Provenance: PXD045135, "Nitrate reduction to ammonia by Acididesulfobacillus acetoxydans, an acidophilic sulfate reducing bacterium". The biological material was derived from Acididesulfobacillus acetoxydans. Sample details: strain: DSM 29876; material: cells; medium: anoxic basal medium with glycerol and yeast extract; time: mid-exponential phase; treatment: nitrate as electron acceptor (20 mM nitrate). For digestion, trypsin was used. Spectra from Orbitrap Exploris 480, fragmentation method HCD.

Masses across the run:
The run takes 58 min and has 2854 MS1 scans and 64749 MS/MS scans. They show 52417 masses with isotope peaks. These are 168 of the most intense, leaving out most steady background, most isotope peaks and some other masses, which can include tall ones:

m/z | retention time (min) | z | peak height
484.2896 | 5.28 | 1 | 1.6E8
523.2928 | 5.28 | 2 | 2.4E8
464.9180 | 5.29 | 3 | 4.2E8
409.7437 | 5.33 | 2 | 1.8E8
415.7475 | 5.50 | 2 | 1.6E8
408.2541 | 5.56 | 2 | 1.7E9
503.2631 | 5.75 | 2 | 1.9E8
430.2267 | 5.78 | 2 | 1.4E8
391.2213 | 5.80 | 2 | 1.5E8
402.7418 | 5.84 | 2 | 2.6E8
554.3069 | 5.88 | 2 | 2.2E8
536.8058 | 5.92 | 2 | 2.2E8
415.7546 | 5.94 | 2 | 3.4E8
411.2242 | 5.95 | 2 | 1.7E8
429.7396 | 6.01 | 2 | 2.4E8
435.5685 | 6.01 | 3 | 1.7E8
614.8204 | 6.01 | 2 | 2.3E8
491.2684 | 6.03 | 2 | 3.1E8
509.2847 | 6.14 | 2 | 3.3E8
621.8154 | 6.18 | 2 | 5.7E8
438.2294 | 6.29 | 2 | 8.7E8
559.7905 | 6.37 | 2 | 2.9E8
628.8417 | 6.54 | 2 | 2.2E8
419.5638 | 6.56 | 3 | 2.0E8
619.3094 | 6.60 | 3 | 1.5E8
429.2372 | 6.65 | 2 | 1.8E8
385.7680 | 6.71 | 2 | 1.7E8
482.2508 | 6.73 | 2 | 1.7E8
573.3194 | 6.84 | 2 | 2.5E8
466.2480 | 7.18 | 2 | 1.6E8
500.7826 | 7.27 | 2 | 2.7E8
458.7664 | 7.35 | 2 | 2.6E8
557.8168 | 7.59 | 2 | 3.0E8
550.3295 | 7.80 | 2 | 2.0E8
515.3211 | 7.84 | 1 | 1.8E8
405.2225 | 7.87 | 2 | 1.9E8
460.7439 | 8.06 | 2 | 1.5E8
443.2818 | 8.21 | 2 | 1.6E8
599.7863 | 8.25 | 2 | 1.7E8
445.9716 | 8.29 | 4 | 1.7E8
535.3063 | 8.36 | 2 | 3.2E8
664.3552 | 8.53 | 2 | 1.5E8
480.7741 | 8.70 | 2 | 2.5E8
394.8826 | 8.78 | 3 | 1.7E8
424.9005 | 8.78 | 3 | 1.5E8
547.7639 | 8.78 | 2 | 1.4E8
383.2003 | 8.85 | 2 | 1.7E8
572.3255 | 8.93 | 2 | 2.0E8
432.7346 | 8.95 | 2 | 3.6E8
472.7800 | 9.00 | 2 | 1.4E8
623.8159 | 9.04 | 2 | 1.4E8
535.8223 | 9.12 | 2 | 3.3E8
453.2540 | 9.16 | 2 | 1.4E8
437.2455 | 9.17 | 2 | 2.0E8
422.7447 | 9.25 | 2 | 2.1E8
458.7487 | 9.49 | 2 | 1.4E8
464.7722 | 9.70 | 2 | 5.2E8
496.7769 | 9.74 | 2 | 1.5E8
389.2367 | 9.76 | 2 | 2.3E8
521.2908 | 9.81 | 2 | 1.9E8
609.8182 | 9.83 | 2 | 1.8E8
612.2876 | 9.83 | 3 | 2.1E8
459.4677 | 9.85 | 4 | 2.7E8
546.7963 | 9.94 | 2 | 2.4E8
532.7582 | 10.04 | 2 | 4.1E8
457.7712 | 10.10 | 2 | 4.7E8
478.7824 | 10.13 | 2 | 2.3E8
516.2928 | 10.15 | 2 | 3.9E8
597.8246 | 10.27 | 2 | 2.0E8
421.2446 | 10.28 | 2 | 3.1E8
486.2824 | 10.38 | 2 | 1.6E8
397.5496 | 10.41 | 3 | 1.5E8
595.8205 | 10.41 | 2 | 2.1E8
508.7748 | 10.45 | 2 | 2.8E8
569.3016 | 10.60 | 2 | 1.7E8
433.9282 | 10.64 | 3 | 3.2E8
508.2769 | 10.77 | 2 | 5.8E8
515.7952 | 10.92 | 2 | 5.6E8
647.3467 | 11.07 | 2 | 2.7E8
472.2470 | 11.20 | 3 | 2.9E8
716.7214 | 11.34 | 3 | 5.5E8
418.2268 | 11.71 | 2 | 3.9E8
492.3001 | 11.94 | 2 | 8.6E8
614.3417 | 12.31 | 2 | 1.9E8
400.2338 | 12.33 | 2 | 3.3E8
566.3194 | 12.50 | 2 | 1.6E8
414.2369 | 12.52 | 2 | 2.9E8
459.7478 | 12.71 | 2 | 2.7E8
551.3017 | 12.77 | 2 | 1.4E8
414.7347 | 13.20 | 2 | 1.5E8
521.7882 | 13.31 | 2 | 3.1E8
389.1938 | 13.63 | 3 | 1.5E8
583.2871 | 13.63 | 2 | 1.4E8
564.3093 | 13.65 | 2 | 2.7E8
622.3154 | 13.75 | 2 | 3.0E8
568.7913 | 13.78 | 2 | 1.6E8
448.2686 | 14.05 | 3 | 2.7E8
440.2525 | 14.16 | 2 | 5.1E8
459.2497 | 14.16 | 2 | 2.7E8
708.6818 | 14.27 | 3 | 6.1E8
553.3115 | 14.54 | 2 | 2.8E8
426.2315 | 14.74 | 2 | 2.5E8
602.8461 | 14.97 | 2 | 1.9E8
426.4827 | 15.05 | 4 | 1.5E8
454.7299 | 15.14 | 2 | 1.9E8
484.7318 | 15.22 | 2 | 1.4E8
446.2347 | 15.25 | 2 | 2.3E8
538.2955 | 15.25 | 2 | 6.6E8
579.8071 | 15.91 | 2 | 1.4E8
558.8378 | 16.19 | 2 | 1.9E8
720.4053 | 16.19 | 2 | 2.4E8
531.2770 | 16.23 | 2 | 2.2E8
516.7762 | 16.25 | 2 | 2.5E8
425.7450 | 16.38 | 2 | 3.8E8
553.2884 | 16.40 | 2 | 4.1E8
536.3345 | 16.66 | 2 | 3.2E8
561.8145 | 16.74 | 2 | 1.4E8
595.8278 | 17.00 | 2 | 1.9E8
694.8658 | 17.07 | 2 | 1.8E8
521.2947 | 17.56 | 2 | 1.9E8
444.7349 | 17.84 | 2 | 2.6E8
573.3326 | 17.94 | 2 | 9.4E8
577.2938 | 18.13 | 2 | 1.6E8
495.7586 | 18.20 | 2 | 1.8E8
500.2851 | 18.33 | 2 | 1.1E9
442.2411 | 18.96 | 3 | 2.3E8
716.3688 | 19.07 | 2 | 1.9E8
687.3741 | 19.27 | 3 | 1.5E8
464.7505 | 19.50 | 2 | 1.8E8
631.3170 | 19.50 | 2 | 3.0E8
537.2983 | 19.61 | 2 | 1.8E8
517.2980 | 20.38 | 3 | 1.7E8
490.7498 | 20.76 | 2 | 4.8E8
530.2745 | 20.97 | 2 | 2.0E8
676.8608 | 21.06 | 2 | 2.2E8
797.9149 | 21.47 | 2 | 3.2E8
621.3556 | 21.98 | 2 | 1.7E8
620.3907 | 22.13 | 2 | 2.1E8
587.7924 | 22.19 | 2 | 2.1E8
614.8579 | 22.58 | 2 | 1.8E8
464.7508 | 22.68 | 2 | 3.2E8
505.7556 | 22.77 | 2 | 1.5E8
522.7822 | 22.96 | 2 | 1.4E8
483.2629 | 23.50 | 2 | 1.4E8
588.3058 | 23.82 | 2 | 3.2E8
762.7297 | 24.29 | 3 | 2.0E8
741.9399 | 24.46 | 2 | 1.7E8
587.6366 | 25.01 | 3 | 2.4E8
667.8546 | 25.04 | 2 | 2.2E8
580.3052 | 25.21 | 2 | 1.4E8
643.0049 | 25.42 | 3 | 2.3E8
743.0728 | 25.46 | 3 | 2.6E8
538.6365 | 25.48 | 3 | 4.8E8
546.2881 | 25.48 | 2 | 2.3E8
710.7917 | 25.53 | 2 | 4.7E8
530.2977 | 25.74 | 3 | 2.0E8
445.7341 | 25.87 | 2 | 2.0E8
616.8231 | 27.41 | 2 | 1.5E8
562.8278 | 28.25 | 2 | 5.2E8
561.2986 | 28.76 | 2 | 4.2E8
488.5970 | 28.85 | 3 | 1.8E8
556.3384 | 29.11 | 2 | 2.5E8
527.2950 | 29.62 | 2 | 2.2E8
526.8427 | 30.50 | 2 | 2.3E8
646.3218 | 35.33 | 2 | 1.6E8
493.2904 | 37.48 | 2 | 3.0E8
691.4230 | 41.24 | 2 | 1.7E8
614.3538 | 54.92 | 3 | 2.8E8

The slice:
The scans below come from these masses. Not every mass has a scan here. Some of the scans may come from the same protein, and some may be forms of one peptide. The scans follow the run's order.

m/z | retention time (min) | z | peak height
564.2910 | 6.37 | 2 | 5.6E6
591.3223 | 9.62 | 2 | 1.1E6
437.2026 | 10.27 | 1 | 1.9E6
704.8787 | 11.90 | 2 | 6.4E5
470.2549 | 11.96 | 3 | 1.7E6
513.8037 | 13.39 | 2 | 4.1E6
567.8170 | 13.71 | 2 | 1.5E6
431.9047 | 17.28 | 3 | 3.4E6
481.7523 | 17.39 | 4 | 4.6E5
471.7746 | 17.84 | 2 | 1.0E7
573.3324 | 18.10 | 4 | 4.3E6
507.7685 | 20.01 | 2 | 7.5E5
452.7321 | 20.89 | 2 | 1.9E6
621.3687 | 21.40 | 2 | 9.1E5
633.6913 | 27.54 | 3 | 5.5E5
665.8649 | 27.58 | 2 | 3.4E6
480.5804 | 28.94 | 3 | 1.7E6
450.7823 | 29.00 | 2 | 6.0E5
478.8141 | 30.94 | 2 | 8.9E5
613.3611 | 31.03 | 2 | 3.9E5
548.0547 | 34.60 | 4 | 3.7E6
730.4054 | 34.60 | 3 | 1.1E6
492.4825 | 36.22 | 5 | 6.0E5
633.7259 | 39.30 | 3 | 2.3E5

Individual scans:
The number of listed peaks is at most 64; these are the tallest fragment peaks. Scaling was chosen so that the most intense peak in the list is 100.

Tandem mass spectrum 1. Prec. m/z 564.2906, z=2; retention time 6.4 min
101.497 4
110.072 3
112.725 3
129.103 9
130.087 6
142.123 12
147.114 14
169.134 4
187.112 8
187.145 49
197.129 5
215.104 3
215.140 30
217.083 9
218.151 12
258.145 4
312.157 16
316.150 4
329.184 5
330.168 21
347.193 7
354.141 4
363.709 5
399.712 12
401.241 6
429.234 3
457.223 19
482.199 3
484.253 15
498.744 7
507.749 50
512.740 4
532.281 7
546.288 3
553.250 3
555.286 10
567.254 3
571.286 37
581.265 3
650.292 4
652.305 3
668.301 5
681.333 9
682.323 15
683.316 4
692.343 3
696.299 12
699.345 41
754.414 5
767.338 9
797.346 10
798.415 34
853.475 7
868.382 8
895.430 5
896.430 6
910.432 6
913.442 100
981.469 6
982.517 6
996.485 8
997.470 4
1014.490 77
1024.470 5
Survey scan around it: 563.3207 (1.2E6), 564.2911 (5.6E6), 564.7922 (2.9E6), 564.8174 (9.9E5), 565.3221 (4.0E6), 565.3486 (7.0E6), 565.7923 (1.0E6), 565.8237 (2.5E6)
Peak identities:
- 110.072: imm H
- 129.103: y1-H2O
- 130.087: y1-NH3
- 147.114: y1
- 187.145: a2
- 197.129: b2-H2O
- 215.104: internal DV
- 215.140: b2
- 217.083: internal TD
- 218.151: y2
- 312.157: b3-H2O
- 316.150: internal TDV
- 329.184: y3-H2O
- 330.168: b3
- 347.193: y3
- 354.141: internal SHE
- 399.712: y7 2+
- 401.241: a4
- 429.234: b4
- 457.223: y8 2+
- 482.199: internal QSHE
- 484.253: y4
- 498.744: y9-H2O 2+
- 507.749: y9 2+
- 555.286: precursor-H2O 2+
- 571.286: y5
- 681.333: y6-H2O
- 682.323: y6-NH3
- 699.345: y6
- 798.415: y7
- 895.430: y8-H2O
- 896.430: y8-H2O 13C
- 910.432: b8
- 913.442: y8
- 981.469: b9
- 996.485: y9-H2O
- 997.470: y9-NH3
- 1014.490: y9
Top candidate: ITDVQSHEAK [confident, 99%]

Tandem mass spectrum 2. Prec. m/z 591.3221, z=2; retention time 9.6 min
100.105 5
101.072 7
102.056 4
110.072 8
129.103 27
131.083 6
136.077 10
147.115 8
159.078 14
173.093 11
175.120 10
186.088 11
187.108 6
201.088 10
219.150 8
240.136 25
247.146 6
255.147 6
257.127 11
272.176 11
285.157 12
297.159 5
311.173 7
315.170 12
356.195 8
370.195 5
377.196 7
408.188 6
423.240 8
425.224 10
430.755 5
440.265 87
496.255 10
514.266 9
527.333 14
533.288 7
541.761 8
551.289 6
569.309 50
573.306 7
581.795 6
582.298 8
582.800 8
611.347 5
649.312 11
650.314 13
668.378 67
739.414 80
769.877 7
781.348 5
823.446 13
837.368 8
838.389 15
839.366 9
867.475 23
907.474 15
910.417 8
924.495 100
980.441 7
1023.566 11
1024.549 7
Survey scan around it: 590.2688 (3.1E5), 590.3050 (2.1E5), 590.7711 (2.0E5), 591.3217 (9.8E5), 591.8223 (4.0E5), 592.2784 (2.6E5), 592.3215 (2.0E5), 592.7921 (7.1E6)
Peak identities:
- 101.072: imm Q
- 102.056: imm E
- 131.083: a2
- 159.078: b2
- 175.120: y1
- 186.088: internal GQ
- 187.108: internal SV
- 240.136: b3-H2O
- 255.147: y2-NH3
- 257.127: internal GQA
- 272.176: y2
- 285.157: internal VGQ
- 297.159: b4-H2O
- 315.170: b4
- 356.195: internal VGQA
- 423.240: y4-NH3
- 440.265: y4
- 496.255: b6-H2O
- 514.266: b6
- 569.309: y5
- 668.378: y6
- 739.414: y7
- 867.475: y8
- 907.474: y9-NH3
- 924.495: y9
- 1023.566: y10
Top candidate: ASVGQAVEPAPR [confident, 99%]

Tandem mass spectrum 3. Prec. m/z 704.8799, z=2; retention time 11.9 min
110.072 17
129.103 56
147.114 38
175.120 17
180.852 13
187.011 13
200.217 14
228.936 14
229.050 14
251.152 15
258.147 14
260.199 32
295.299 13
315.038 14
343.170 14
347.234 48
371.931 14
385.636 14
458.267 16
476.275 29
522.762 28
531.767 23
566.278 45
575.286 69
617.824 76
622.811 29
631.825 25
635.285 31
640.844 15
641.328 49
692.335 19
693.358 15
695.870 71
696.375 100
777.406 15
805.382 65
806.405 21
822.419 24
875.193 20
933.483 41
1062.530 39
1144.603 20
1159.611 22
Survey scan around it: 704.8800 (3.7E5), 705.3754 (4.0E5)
Peak identities:
- 129.103: y1-H2O
- 147.114: y1
- 258.147: internal KE
- 260.199: y2
- 343.170: b3
- 347.234: y3
- 458.267: y4-H2O
- 476.275: y4
- 522.762: b9-H2O 2+
- 531.767: b9 2+
- 566.278: b10-H2O 2+
- 575.286: b10 2+
- 617.824: y11-H2O 2+
- 622.811: b11-H2O 2+
- 631.825: b11 2+
- 635.285: b5
- 695.870: precursor-H2O 2+
- 696.375: precursor-NH3 2+
- 805.382: b7
- 933.483: b8
- 1062.530: b9
Top candidate: RGEYEGLKESIK [confident, 99%]

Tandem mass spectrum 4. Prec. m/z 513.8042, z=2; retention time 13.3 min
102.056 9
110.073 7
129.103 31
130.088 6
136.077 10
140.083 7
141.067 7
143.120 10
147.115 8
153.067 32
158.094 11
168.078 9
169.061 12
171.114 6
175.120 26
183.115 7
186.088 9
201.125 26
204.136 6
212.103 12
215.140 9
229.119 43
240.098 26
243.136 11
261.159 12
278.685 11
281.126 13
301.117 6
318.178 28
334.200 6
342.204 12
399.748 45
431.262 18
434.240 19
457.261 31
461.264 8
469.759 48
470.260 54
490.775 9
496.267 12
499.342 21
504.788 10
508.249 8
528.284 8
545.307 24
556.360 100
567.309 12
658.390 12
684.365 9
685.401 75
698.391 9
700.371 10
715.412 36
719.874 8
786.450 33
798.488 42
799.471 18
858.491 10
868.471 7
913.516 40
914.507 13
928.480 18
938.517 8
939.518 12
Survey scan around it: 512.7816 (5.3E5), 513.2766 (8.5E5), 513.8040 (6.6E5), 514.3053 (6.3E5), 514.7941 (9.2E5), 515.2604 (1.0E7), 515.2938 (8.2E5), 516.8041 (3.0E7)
Peak identities:
- 102.056: imm E
- 158.094: y1-NH3
- 175.120: y1
- 201.125: a2
- 215.140: internal LE-CO
- 229.119: b2
- 243.136: internal LE
- 278.685: y5 2+
- 334.200: y6-H2O 2+
- 342.204: b3
- 399.748: y7 2+
- 457.261: y8 2+
- 499.342: y4
- 556.360: y5
- 685.401: y6
- 798.488: y7
- 913.516: y8
Top candidate: LDLEGPVKR [confident, 99%]

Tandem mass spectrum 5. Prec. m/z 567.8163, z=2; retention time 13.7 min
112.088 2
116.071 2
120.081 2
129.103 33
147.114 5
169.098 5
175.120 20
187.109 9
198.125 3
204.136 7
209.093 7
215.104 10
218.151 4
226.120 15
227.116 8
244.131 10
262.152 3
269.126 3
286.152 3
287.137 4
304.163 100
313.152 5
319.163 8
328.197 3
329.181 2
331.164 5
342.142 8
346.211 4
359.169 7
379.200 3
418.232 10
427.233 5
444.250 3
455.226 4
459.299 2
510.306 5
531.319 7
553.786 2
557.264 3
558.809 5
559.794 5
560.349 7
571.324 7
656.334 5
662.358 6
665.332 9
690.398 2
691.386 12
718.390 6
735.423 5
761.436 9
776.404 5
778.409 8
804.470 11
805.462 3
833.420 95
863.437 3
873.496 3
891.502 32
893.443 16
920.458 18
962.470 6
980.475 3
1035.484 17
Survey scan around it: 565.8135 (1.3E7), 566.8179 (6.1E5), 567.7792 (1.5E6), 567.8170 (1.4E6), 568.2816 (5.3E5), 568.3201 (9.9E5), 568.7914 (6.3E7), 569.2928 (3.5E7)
Peak identities:
- 129.103: y1-H2O
- 147.114: y1
- 218.151: y2
- 226.120: b2-H2O
- 244.131: b2
- 313.152: b3-H2O
- 328.197: y3-H2O
- 329.181: y3-NH3
- 331.164: b3
- 346.211: y3
- 444.250: b4
- 459.299: y4
- 510.306: y9 2+
- 558.809: precursor-H2O 2+
- 560.349: y5
- 691.386: y6
- 804.470: y7
- 873.496: y8-H2O
- 891.502: y8
Top candidate: DKSLMTLQAK [confident, 99%]
Apparently also in the isolation window: SRDIVFDER, charge 2, m/z 568.79; its peaks: y1 175.120, y2 304.163, b3 359.169, b5 571.324, y5 665.332, b6 718.390, b7 833.420, y7 893.443, b8 962.470

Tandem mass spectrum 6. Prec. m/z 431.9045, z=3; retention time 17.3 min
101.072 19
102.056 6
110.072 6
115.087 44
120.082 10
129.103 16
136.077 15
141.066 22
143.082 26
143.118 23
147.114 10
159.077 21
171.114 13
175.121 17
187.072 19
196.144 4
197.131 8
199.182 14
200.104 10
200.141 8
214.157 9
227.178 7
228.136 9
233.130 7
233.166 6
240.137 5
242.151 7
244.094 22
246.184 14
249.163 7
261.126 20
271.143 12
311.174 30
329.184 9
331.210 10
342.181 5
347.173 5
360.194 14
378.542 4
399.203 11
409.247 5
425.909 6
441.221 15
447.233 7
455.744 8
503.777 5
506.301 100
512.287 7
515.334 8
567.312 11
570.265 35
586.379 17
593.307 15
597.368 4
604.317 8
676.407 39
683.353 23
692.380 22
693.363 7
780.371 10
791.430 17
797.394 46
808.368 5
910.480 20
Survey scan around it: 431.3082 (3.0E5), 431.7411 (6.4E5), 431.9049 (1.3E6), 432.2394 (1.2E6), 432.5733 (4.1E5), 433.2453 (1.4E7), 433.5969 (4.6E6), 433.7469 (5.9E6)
Peak identities:
- 101.072: imm Q
- 102.056: imm E
- 110.072: imm H
- 115.087: a2
- 143.082: b2
- 175.121: y1
- 271.143: b3
- 342.181: y5 2+
- 399.203: y6 2+
- 425.909: precursor-H2O 3+
- 441.221: y3
- 447.233: y7-NH3 2+
- 455.744: y7 2+
- 503.777: y8-NH3 2+
- 512.287: y8 2+
- 567.312: y9-H2O 2+
- 570.265: y4
- 683.353: y5
- 780.371: y6-NH3
- 797.394: y6
- 910.480: y7
Top candidate: AAQLINLEEHR [confident, 99%]
Apparently also in the isolation window: ADGIPYVK, charge 2, m/z 431.74; its peaks: y1 147.114, b2 187.072, b3 244.094, y2 246.184, y3 409.247, y4 506.301, y6 676.407, y7 791.430

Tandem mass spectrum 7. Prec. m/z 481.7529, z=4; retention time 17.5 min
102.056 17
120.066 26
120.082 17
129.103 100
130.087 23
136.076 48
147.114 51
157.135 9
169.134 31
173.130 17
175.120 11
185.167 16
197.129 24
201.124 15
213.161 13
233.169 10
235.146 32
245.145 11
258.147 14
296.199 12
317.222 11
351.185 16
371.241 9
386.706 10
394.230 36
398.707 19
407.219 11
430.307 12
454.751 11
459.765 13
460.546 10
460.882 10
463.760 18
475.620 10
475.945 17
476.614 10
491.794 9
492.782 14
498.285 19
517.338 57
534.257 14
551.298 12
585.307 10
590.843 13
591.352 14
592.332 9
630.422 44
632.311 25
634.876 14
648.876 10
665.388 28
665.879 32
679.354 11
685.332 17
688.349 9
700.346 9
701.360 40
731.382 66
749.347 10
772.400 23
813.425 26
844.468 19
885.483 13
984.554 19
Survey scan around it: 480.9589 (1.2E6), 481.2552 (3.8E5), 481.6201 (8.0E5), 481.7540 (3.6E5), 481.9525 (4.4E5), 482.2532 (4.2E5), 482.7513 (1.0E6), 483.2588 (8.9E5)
Peak identities:
- 102.056: imm E
- 136.076: imm Y
- 175.120: y1
- 534.257: y4
- 551.298: y9-H2O 2+
- 701.360: y12-NH3 2+
- 844.468: y7-H2O
Top candidate: RGEYEGLKESIKTEER [possible, 45%]

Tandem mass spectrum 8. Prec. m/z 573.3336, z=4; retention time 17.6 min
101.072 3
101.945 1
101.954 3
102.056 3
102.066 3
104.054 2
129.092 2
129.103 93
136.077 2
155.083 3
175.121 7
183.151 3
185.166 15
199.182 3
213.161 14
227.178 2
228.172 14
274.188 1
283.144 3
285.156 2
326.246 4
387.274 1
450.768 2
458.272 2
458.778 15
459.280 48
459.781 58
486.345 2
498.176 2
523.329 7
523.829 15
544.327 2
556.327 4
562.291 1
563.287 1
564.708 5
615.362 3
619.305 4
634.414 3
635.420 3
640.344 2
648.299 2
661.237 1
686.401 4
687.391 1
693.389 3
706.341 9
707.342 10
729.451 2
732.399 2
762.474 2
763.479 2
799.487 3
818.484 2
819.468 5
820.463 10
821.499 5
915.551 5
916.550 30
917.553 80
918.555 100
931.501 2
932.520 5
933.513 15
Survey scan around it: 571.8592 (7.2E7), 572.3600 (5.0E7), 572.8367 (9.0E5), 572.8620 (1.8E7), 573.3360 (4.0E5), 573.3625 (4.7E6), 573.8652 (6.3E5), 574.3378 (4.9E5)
Peak identities:
- 101.072: imm Q
- 102.056: imm E
- 175.121: y1
- 185.166: a2
- 213.161: b2
- 544.327: y5
- 615.362: y6
- 640.344: b12 2+
- 686.401: y7
- 693.389: y20 3+
- 799.487: y8
Top candidate: VITDVQSHEAKAVIIAAGSKPR [probable, 90%]

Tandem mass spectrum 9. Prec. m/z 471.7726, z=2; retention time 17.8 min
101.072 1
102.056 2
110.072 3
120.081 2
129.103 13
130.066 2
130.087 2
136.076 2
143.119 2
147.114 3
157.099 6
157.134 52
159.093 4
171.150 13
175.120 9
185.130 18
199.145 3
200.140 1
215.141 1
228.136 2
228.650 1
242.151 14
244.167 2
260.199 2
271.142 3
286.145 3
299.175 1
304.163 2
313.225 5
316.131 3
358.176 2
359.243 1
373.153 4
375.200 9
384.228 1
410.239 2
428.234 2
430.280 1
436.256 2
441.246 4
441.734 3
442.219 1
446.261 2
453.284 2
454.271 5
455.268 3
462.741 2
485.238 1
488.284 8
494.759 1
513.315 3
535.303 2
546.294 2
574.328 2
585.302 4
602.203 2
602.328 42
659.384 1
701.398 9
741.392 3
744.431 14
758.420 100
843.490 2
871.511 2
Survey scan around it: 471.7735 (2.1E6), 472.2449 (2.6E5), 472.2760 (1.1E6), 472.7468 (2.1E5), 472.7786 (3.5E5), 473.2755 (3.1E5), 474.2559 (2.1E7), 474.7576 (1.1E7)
Peak identities:
- 102.056: imm E
- 129.103: internal GV-CO
- 157.099: internal GV
- 157.134: a2
- 175.120: y1
- 185.130: b2
- 200.140: internal NL-CO
- 228.136: internal NL
- 242.151: b3
- 271.142: internal GVN
- 299.175: internal NLA
- 304.163: y2
- 358.176: y3-NH3
- 375.200: y3
- 384.228: internal LGVN
- 436.256: y8 2+
- 455.268: b5
- 488.284: y4
- 585.302: y5-NH3
- 602.328: y5
- 701.398: y6
- 741.392: y7-NH3
- 758.420: y7
- 871.511: y8
Top candidate: ALGVNLAER [confident, 99%]

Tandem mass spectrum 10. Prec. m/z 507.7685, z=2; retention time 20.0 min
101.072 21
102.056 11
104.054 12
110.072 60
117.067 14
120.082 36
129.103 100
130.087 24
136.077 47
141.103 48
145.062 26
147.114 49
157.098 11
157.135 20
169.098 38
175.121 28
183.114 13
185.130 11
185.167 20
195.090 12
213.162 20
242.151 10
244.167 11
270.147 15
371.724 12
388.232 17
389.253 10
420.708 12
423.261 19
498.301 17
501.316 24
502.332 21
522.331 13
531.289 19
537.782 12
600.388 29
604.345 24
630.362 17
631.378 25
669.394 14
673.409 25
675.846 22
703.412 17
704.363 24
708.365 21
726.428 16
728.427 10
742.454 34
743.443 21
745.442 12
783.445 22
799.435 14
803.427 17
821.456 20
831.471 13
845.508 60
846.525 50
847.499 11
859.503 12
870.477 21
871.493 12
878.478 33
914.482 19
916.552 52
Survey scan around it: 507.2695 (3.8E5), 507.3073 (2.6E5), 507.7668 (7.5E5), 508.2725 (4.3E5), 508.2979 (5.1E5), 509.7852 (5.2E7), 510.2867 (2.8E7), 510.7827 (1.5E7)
Peak identities:
- 117.067: a2
- 120.082: imm F
- 129.103: y1-H2O
- 130.087: y1-NH3
- 136.077: imm Y
- 145.062: b2
- 147.114: y1
- 423.261: y3
- 522.331: y4
- 669.394: y5
- 726.428: y6
- 783.445: y7
- 870.477: y8
Top candidate: GSSGGFVYIK [confident, 99%]

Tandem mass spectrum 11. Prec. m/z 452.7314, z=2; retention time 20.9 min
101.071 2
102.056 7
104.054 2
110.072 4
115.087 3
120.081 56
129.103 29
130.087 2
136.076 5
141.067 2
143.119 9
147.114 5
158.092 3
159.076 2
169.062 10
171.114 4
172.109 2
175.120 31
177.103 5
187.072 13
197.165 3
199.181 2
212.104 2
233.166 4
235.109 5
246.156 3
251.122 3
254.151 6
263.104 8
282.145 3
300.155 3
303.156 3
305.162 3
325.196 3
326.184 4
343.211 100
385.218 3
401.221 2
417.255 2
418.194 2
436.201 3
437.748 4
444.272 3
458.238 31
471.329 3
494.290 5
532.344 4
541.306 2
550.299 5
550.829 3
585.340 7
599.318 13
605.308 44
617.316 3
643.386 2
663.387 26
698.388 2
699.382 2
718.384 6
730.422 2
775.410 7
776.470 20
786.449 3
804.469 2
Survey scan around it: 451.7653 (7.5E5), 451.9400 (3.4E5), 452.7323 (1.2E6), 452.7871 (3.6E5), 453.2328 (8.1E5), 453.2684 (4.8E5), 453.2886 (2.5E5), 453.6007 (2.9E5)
Peak identities:
- 102.056: a1
- 120.081: imm F
- 143.119: internal GL-CO
- 158.092: y1-NH3
- 159.076: a2
- 169.062: b2-H2O
- 171.114: internal GL
- 175.120: y1
- 187.072: b2
- 235.109: internal FD-CO
- 246.156: y2
- 263.104: internal FD
- 282.145: b3-H2O
- 300.155: b3
- 303.156: y5 2+
- 326.184: y3-NH3
- 343.211: y3
- 458.238: y4
- 605.308: y5
- 718.384: y6
- 775.410: y7
Top candidate: EGLFDPAR [confident, 99%]
Apparently also in the isolation window: RIDVDVQTGKVK, charge 3, m/z 453.27; its peaks: y1 147.114, b3 385.218, y5 532.344, b5 599.318, b6 698.388

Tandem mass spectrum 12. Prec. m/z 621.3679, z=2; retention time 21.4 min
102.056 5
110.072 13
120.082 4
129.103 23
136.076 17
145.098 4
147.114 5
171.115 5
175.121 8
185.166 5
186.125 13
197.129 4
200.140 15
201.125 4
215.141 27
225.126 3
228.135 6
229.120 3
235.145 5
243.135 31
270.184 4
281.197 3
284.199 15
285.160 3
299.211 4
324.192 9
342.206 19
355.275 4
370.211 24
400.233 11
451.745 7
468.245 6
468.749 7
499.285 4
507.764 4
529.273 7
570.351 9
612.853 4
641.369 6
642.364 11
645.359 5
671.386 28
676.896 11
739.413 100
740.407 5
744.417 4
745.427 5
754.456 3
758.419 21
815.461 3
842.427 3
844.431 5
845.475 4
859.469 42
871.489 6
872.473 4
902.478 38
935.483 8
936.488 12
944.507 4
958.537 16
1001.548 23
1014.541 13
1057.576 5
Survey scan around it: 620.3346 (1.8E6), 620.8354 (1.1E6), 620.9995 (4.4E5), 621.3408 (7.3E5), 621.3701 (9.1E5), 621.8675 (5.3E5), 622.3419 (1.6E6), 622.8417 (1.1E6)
Peak identities:
- 171.115: b2
- 175.121: y1
- 270.184: internal GIV
- 284.199: b3
- 612.853: precursor-NH3 2+
- 671.386: y7
- 740.407: y8-H2O
- 758.419: y8
- 859.469: y9
- 958.537: y10
Top candidate: LGIVTSPSGAALR [confident, 99%]
Apparently also in the isolation window: EIVYPIEPQR, charge 2, m/z 622.34; its peaks: b2 243.135, b3 342.206, y3 400.233, y4 529.273, y5 642.364, y6 739.413, y7 902.478, y8 1001.548

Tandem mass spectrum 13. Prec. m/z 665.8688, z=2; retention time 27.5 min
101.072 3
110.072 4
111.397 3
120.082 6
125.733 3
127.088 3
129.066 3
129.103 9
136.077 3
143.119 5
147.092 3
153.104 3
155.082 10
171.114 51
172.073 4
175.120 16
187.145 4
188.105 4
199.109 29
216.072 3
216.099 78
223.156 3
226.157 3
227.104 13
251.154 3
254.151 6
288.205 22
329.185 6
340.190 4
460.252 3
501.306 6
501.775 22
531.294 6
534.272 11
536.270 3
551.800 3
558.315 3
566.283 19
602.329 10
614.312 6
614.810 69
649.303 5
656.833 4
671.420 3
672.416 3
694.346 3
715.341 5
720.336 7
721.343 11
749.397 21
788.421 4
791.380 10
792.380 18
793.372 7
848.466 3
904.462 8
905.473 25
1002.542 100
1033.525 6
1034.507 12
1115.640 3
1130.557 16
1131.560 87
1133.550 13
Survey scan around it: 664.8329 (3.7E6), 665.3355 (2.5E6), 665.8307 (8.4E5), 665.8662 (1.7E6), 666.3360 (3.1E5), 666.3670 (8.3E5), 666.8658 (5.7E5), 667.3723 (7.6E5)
Peak identities:
- 120.082: imm F
- 175.120: y1
- 188.105: a2
- 216.099: b2
- 254.151: internal PGV
- 288.205: y2
- 329.185: b3
- 460.252: y4
- 501.775: y10 2+
- 531.294: y5
- 558.315: y11 2+
- 602.329: y6
- 749.397: y7
- 848.466: y8
- 1002.542: y10
Top candidate: TNIPGVFAAGDIR [probable, 90%]
Apparently also in the isolation window: TPPELAADIMDR, charge 2, m/z 664.84; its peaks: b2 199.109, y4 534.272, y5 649.303, y6 720.336, y7 791.380, y8 904.462, y10 1130.557

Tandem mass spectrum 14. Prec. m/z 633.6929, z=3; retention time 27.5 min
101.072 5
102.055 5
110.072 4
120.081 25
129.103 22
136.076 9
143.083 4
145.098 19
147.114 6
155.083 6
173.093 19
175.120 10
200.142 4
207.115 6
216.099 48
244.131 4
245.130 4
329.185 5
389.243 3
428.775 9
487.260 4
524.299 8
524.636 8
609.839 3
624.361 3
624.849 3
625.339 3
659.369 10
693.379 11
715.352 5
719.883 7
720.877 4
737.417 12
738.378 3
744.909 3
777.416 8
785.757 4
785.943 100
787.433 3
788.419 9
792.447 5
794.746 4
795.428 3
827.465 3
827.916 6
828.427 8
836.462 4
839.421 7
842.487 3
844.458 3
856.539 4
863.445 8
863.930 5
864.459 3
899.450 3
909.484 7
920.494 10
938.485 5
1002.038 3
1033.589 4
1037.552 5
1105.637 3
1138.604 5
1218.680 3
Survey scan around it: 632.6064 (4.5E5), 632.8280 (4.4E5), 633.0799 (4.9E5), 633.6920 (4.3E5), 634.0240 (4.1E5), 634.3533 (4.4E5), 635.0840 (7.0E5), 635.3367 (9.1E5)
Relative to scan 13, this peptide measures about 568.33 Da heavier. The peaks in common include that scan's b2, b3 and y1. Moved by the same mass, divided by the ion's charge: scan 13's y2 to 856.539 (y7 here), y10 2+ to 785.943 (y15 2+ here), y11 2+ to 842.487 (y16 2+ here).
Peak identities:
- 120.081: imm F
- 143.083: internal AA
- 155.083: internal PG
- 175.120: y1
- 216.099: b2
- 329.185: b3
- 428.775: y7 2+
- 524.299: y15 3+
- 524.636: y15 3+ 13C
- 659.369: y12 2+
- 737.417: y14 2+
- 785.943: y15 2+
- 842.487: y16 2+
- 856.539: y7
- 1138.604: b12-H2O
Top candidate: TNIPGVFAAGDIRTTPLR [probable, 90%]

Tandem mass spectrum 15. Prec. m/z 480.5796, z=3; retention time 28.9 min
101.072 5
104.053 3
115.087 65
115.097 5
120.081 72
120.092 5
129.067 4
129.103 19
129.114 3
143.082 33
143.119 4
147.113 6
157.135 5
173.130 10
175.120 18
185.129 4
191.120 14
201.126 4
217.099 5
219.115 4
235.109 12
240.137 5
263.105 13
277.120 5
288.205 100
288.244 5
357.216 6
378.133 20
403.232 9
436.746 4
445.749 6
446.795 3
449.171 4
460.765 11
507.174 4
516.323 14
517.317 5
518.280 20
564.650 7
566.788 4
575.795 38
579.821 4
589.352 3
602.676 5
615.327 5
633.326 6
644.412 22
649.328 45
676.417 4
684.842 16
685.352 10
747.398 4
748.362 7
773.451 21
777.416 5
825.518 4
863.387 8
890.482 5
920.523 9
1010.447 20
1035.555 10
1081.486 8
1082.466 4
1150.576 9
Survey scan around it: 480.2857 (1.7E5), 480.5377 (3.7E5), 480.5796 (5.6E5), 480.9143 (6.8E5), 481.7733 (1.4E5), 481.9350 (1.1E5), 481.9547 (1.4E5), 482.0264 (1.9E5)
Peak identities:
- 115.087: a2
- 120.081: imm F
- 129.114: imm R
- 143.082: b2
- 175.120: y1
- 191.120: internal AF-CO
- 219.115: internal AF
- 235.109: internal FD-CO
- 263.105: internal FD
- 277.120: internal FE
- 288.205: y2
- 357.216: internal KLD
- 378.133: internal FDD
- 403.232: y3
- 449.171: internal AFDD
- 460.765: y7 2+
- 507.174: internal DDFE
- 516.323: y4
- 518.280: y8 2+
- 566.788: y9-H2O 2+
- 575.795: y9 2+
- 644.412: y5
- 649.328: y10 2+
- 684.842: y11 2+
- 773.451: y6
- 920.523: y7
- 1035.555: y8
- 1150.576: y9
Top candidate: AAFDDFEKLDIR [confident, 99%]

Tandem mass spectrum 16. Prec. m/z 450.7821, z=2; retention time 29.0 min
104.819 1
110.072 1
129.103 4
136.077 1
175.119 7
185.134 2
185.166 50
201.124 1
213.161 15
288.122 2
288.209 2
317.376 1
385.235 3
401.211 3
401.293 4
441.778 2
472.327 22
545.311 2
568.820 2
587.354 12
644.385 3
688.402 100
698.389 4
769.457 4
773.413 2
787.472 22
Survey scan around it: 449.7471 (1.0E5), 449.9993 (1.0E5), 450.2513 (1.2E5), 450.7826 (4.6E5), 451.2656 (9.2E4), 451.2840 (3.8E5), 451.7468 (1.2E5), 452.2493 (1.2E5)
Peak identities:
- 175.119: y1
- 185.166: a2
- 201.124: internal VT
- 213.161: b2
- 288.122: internal TDA
- 385.235: y7-H2O 2+
- 401.293: y3
- 441.778: precursor-H2O 2+
- 472.327: y4
- 587.354: y5
- 688.402: y6
- 769.457: y7-H2O
- 787.472: y7
Top candidate: IVTDALLR [confident, 99%]

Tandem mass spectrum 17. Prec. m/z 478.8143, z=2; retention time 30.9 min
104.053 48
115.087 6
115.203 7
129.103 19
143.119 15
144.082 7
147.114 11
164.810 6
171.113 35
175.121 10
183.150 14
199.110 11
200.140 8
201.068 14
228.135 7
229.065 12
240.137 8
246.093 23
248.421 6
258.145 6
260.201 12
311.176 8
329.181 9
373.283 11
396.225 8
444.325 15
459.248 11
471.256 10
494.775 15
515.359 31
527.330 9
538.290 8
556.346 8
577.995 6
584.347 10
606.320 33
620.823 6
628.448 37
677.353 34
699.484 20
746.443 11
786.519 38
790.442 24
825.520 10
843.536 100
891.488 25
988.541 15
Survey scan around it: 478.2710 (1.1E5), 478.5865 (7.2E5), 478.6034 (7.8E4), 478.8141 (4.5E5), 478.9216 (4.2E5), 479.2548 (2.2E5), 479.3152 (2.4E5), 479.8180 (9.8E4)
Peak identities:
- 129.103: y1-H2O
- 143.119: a2
- 147.114: y1
- 171.113: b2
- 240.137: b3-H2O
- 258.145: b3
- 260.201: y2
- 311.176: b4-H2O
- 329.181: b4
- 373.283: y3
- 444.325: y4
- 515.359: y5
- 584.347: b7
- 628.448: y6
- 699.484: y7
- 786.519: y8
- 825.520: y9-H2O
- 843.536: y9
Top candidate: IGSALAALLK [confident, 99%]
Apparently also in the isolation window: MNLSPTLAFHFR, charge 3, m/z 478.59; its peaks: y1 175.121, b2 246.093, y3 459.248, y4 606.320, y6 790.442, y7 891.488, y8 988.541

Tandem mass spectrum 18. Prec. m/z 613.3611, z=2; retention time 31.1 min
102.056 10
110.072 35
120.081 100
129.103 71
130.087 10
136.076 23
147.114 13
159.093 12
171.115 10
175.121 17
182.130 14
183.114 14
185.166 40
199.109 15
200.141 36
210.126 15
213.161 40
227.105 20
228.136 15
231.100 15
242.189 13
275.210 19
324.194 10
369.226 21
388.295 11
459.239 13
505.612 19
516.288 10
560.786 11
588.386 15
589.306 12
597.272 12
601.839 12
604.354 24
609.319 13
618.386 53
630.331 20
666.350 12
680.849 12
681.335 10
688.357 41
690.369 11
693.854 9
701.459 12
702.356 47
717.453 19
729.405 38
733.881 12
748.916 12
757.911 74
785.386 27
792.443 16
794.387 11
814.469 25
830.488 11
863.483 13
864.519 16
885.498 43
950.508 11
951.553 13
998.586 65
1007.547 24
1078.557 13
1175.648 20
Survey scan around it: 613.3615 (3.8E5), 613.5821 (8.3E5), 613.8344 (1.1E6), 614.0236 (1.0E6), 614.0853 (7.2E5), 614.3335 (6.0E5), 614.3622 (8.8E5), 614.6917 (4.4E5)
Peak identities:
- 120.081: imm F
- 175.121: y1
- 200.141: a2
- 210.126: b2-H2O
- 228.136: b2
- 324.194: b3-NH3
- 369.226: y3
- 516.288: y4
- 604.354: precursor-H2O 2+
- 630.331: y5
- 729.405: y6
- 885.498: y8
- 998.586: y9
Top candidate: QVLGVVNFPPR [confident, 99%]
Apparently also in the isolation window: TPKLDELEHGPWPSFVTEIKK, charge 4, m/z 613.58; its peaks: y1 147.114, b2 199.109, y2 275.210, y3 388.295, y5 618.386, y6 717.453, y7 864.519, y8 951.553

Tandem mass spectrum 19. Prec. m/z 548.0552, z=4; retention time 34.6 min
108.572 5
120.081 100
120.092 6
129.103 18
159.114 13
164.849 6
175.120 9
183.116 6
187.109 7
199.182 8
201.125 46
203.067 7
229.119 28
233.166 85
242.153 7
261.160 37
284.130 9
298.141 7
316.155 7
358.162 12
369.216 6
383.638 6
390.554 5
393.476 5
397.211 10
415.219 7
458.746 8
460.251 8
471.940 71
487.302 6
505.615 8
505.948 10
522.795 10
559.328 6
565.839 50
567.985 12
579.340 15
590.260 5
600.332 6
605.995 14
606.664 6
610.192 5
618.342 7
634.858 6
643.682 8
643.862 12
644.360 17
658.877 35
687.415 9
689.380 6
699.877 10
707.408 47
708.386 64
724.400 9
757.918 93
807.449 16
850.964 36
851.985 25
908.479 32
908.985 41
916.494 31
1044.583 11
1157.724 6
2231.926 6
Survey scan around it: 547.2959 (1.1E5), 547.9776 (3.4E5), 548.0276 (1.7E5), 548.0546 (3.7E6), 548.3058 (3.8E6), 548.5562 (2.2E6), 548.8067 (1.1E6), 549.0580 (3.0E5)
Peak identities:
- 120.081: imm F
- 159.114: internal SV-CO
- 175.120: y1
- 187.109: internal SV
- 201.125: internal LD-CO
- 203.067: internal DS
- 229.119: internal LD
- 233.166: a2
- 261.160: b2
- 358.162: internal VEE
- 415.219: internal LDSV
- 458.746: y9 2+
- 460.251: y4
- 505.615: y14 3+
- 505.948: y14 3+ 13C
- 522.795: y10 2+
- 559.328: y5
- 579.340: y11 2+
- 605.995: y17 3+
- 634.858: y12-H2O 2+
- 643.682: y18 3+
- 643.862: y12 2+
- 644.360: y12 2+ 13C
- 687.415: y6
- 699.877: y13-NH3 2+
- 708.386: y13 2+
- 757.918: y14 2+
- 807.449: y15 2+
- 850.964: y16 2+
- 908.479: y17 2+
- 908.985: y17 2+ 13C
- 916.494: y9
- 1044.583: y10
Top candidate: FLLDSVVEEIKGGDKVEGVR [confident, 99%]

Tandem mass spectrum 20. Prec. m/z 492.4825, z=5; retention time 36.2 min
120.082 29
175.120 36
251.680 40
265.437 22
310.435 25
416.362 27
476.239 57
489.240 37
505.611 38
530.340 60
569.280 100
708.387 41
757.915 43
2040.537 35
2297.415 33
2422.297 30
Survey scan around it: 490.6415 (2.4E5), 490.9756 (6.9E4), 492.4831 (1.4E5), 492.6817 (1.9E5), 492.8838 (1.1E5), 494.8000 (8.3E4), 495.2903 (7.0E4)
Against scan 19, this peptide measures about 269.18 Da heavier. Shared peaks include scan 19's y1, y13 2+, y14 2+ and y14 3+. Shifted by that mass: scan 19's b2 to 530.340 (b4 here).
Peak identities:
- 120.082: imm F
- 175.120: y1
- 505.611: y14 3+
- 530.340: b4
- 708.387: y13 2+
- 757.915: y14 2+
Top candidate: IRFLLDSVVEEIKGGDKVEGVR [possible, 60%]

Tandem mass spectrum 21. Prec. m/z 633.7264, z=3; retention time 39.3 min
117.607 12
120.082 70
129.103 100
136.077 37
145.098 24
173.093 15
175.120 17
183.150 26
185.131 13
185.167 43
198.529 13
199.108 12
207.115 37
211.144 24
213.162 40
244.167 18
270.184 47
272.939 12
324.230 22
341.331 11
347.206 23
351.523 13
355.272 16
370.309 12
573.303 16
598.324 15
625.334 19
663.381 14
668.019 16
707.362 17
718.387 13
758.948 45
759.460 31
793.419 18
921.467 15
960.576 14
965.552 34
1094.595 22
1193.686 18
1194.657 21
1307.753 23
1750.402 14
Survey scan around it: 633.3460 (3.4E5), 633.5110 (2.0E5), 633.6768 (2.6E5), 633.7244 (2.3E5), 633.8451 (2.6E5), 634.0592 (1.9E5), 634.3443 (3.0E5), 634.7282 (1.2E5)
Peak identities:
- 120.082: imm F
- 129.103: y1-H2O
- 136.077: imm Y
- 185.167: a2
- 213.162: b2
- 270.184: b3
- 324.230: internal IPI
- 758.948: y13 2+
- 965.552: y8
- 1094.595: y9
- 1193.686: y10
Top candidate: LVGIPIIVEGPVVFYRK [probable, 90%]

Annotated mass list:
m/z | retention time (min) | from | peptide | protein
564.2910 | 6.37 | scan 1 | ITDVQSHEAK | Thioredoxin reductase (A0A8S0X5R1)
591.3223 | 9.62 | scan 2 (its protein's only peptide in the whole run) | ASVGQAVEPAPR | Branched-chain amino acid transport system / permease component (A0A8S0XW41) (rests on one peptide)
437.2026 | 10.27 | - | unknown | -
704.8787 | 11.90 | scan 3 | RGEYEGLKESIK | glutamate formimidoyltransferase (A0A8S0W6X4)
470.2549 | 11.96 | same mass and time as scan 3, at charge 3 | RGEYEGLKESIK | glutamate formimidoyltransferase (A0A8S0W6X4)
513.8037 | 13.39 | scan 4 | LDLEGPVKR | Thioredoxin reductase (A0A8S0X5R1)
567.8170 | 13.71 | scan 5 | DKSLMTLQAK | Carbohydrate ABC transporter substrate-binding protein, CUT1 (A0A8S0Y4K7)
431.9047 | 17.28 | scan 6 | AAQLINLEEHR | glutamate formimidoyltransferase (A0A8S0W6X4)
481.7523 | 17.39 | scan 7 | RGEYEGLKESIKTEER (only a guess) | glutamate formimidoyltransferase (A0A8S0W6X4), if the peptide is right
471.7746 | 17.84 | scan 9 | ALGVNLAER | glutamate formimidoyltransferase (A0A8S0W6X4)
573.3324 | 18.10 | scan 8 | VITDVQSHEAKAVIIAAGSKPR | Thioredoxin reductase (A0A8S0X5R1)
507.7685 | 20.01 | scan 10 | GSSGGFVYIK | glutamate formimidoyltransferase (A0A8S0W6X4)
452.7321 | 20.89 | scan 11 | EGLFDPAR | xseA
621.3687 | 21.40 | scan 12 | LGIVTSPSGAALR | xseA
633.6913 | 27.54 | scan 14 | TNIPGVFAAGDIRTTPLR | Thioredoxin reductase (A0A8S0X5R1)
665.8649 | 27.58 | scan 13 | TNIPGVFAAGDIR | Thioredoxin reductase (A0A8S0X5R1)
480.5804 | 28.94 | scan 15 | AAFDDFEKLDIR | Export-related chaperone protein CsaA (A0A8S0Y214)
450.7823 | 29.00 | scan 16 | IVTDALLR | Thioredoxin reductase (A0A8S0X5R1)
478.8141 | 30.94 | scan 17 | IGSALAALLK | xseA
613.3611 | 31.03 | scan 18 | QVLGVVNFPPR | Export-related chaperone protein CsaA (A0A8S0Y214)
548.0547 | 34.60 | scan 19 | FLLDSVVEEIKGGDKVEGVR | Thioredoxin reductase (A0A8S0X5R1)
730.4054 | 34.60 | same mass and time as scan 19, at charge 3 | FLLDSVVEEIKGGDKVEGVR | Thioredoxin reductase (A0A8S0X5R1)
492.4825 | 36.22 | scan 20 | IRFLLDSVVEEIKGGDKVEGVR (uncertain) | Thioredoxin reductase (A0A8S0X5R1), if the peptide is right
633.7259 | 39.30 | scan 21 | LVGIPIIVEGPVVFYRK | Carbohydrate ABC transporter substrate-binding protein, CUT1 (A0A8S0Y4K7)

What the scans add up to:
- Scans 1, 4, 8, 13, 14, 16 and 19: 7 peptides of Thioredoxin reductase (DEACI_2540, A0A8S0X5R1). These scans cover residues 83-113, 194-213 and 255-280 of its 304 residues. Scan 20 may belong here too.
- Scans 3, 6, 9 and 10: 4 peptides of glutamate formimidoyltransferase (DEACI_0871, A0A8S0W6X4). These scans cover residues 93-103, 167-178 and 229-247 of its 322 residues. Scan 7 may belong here too.
- Scans 5 and 21: 2 peptides of Carbohydrate ABC transporter substrate-binding protein, CUT1 (DEACI_0061, A0A8S0Y4K7). These scans cover residues 87-96 and 156-172 of its 445 residues.
- Scans 11, 12 and 17: 3 peptides of Exodeoxyribonuclease 7 large subunit (xseA, A0A8S0W3Z2). These scans cover residues 122-129, 140-152 and 272-281 of its 406 residues.
- Scans 15 and 18: 2 peptides of Export-related chaperone protein CsaA (DEACI_0857, A0A8S0Y214). These scans cover residues 2-13 and 63-73 of its 109 residues.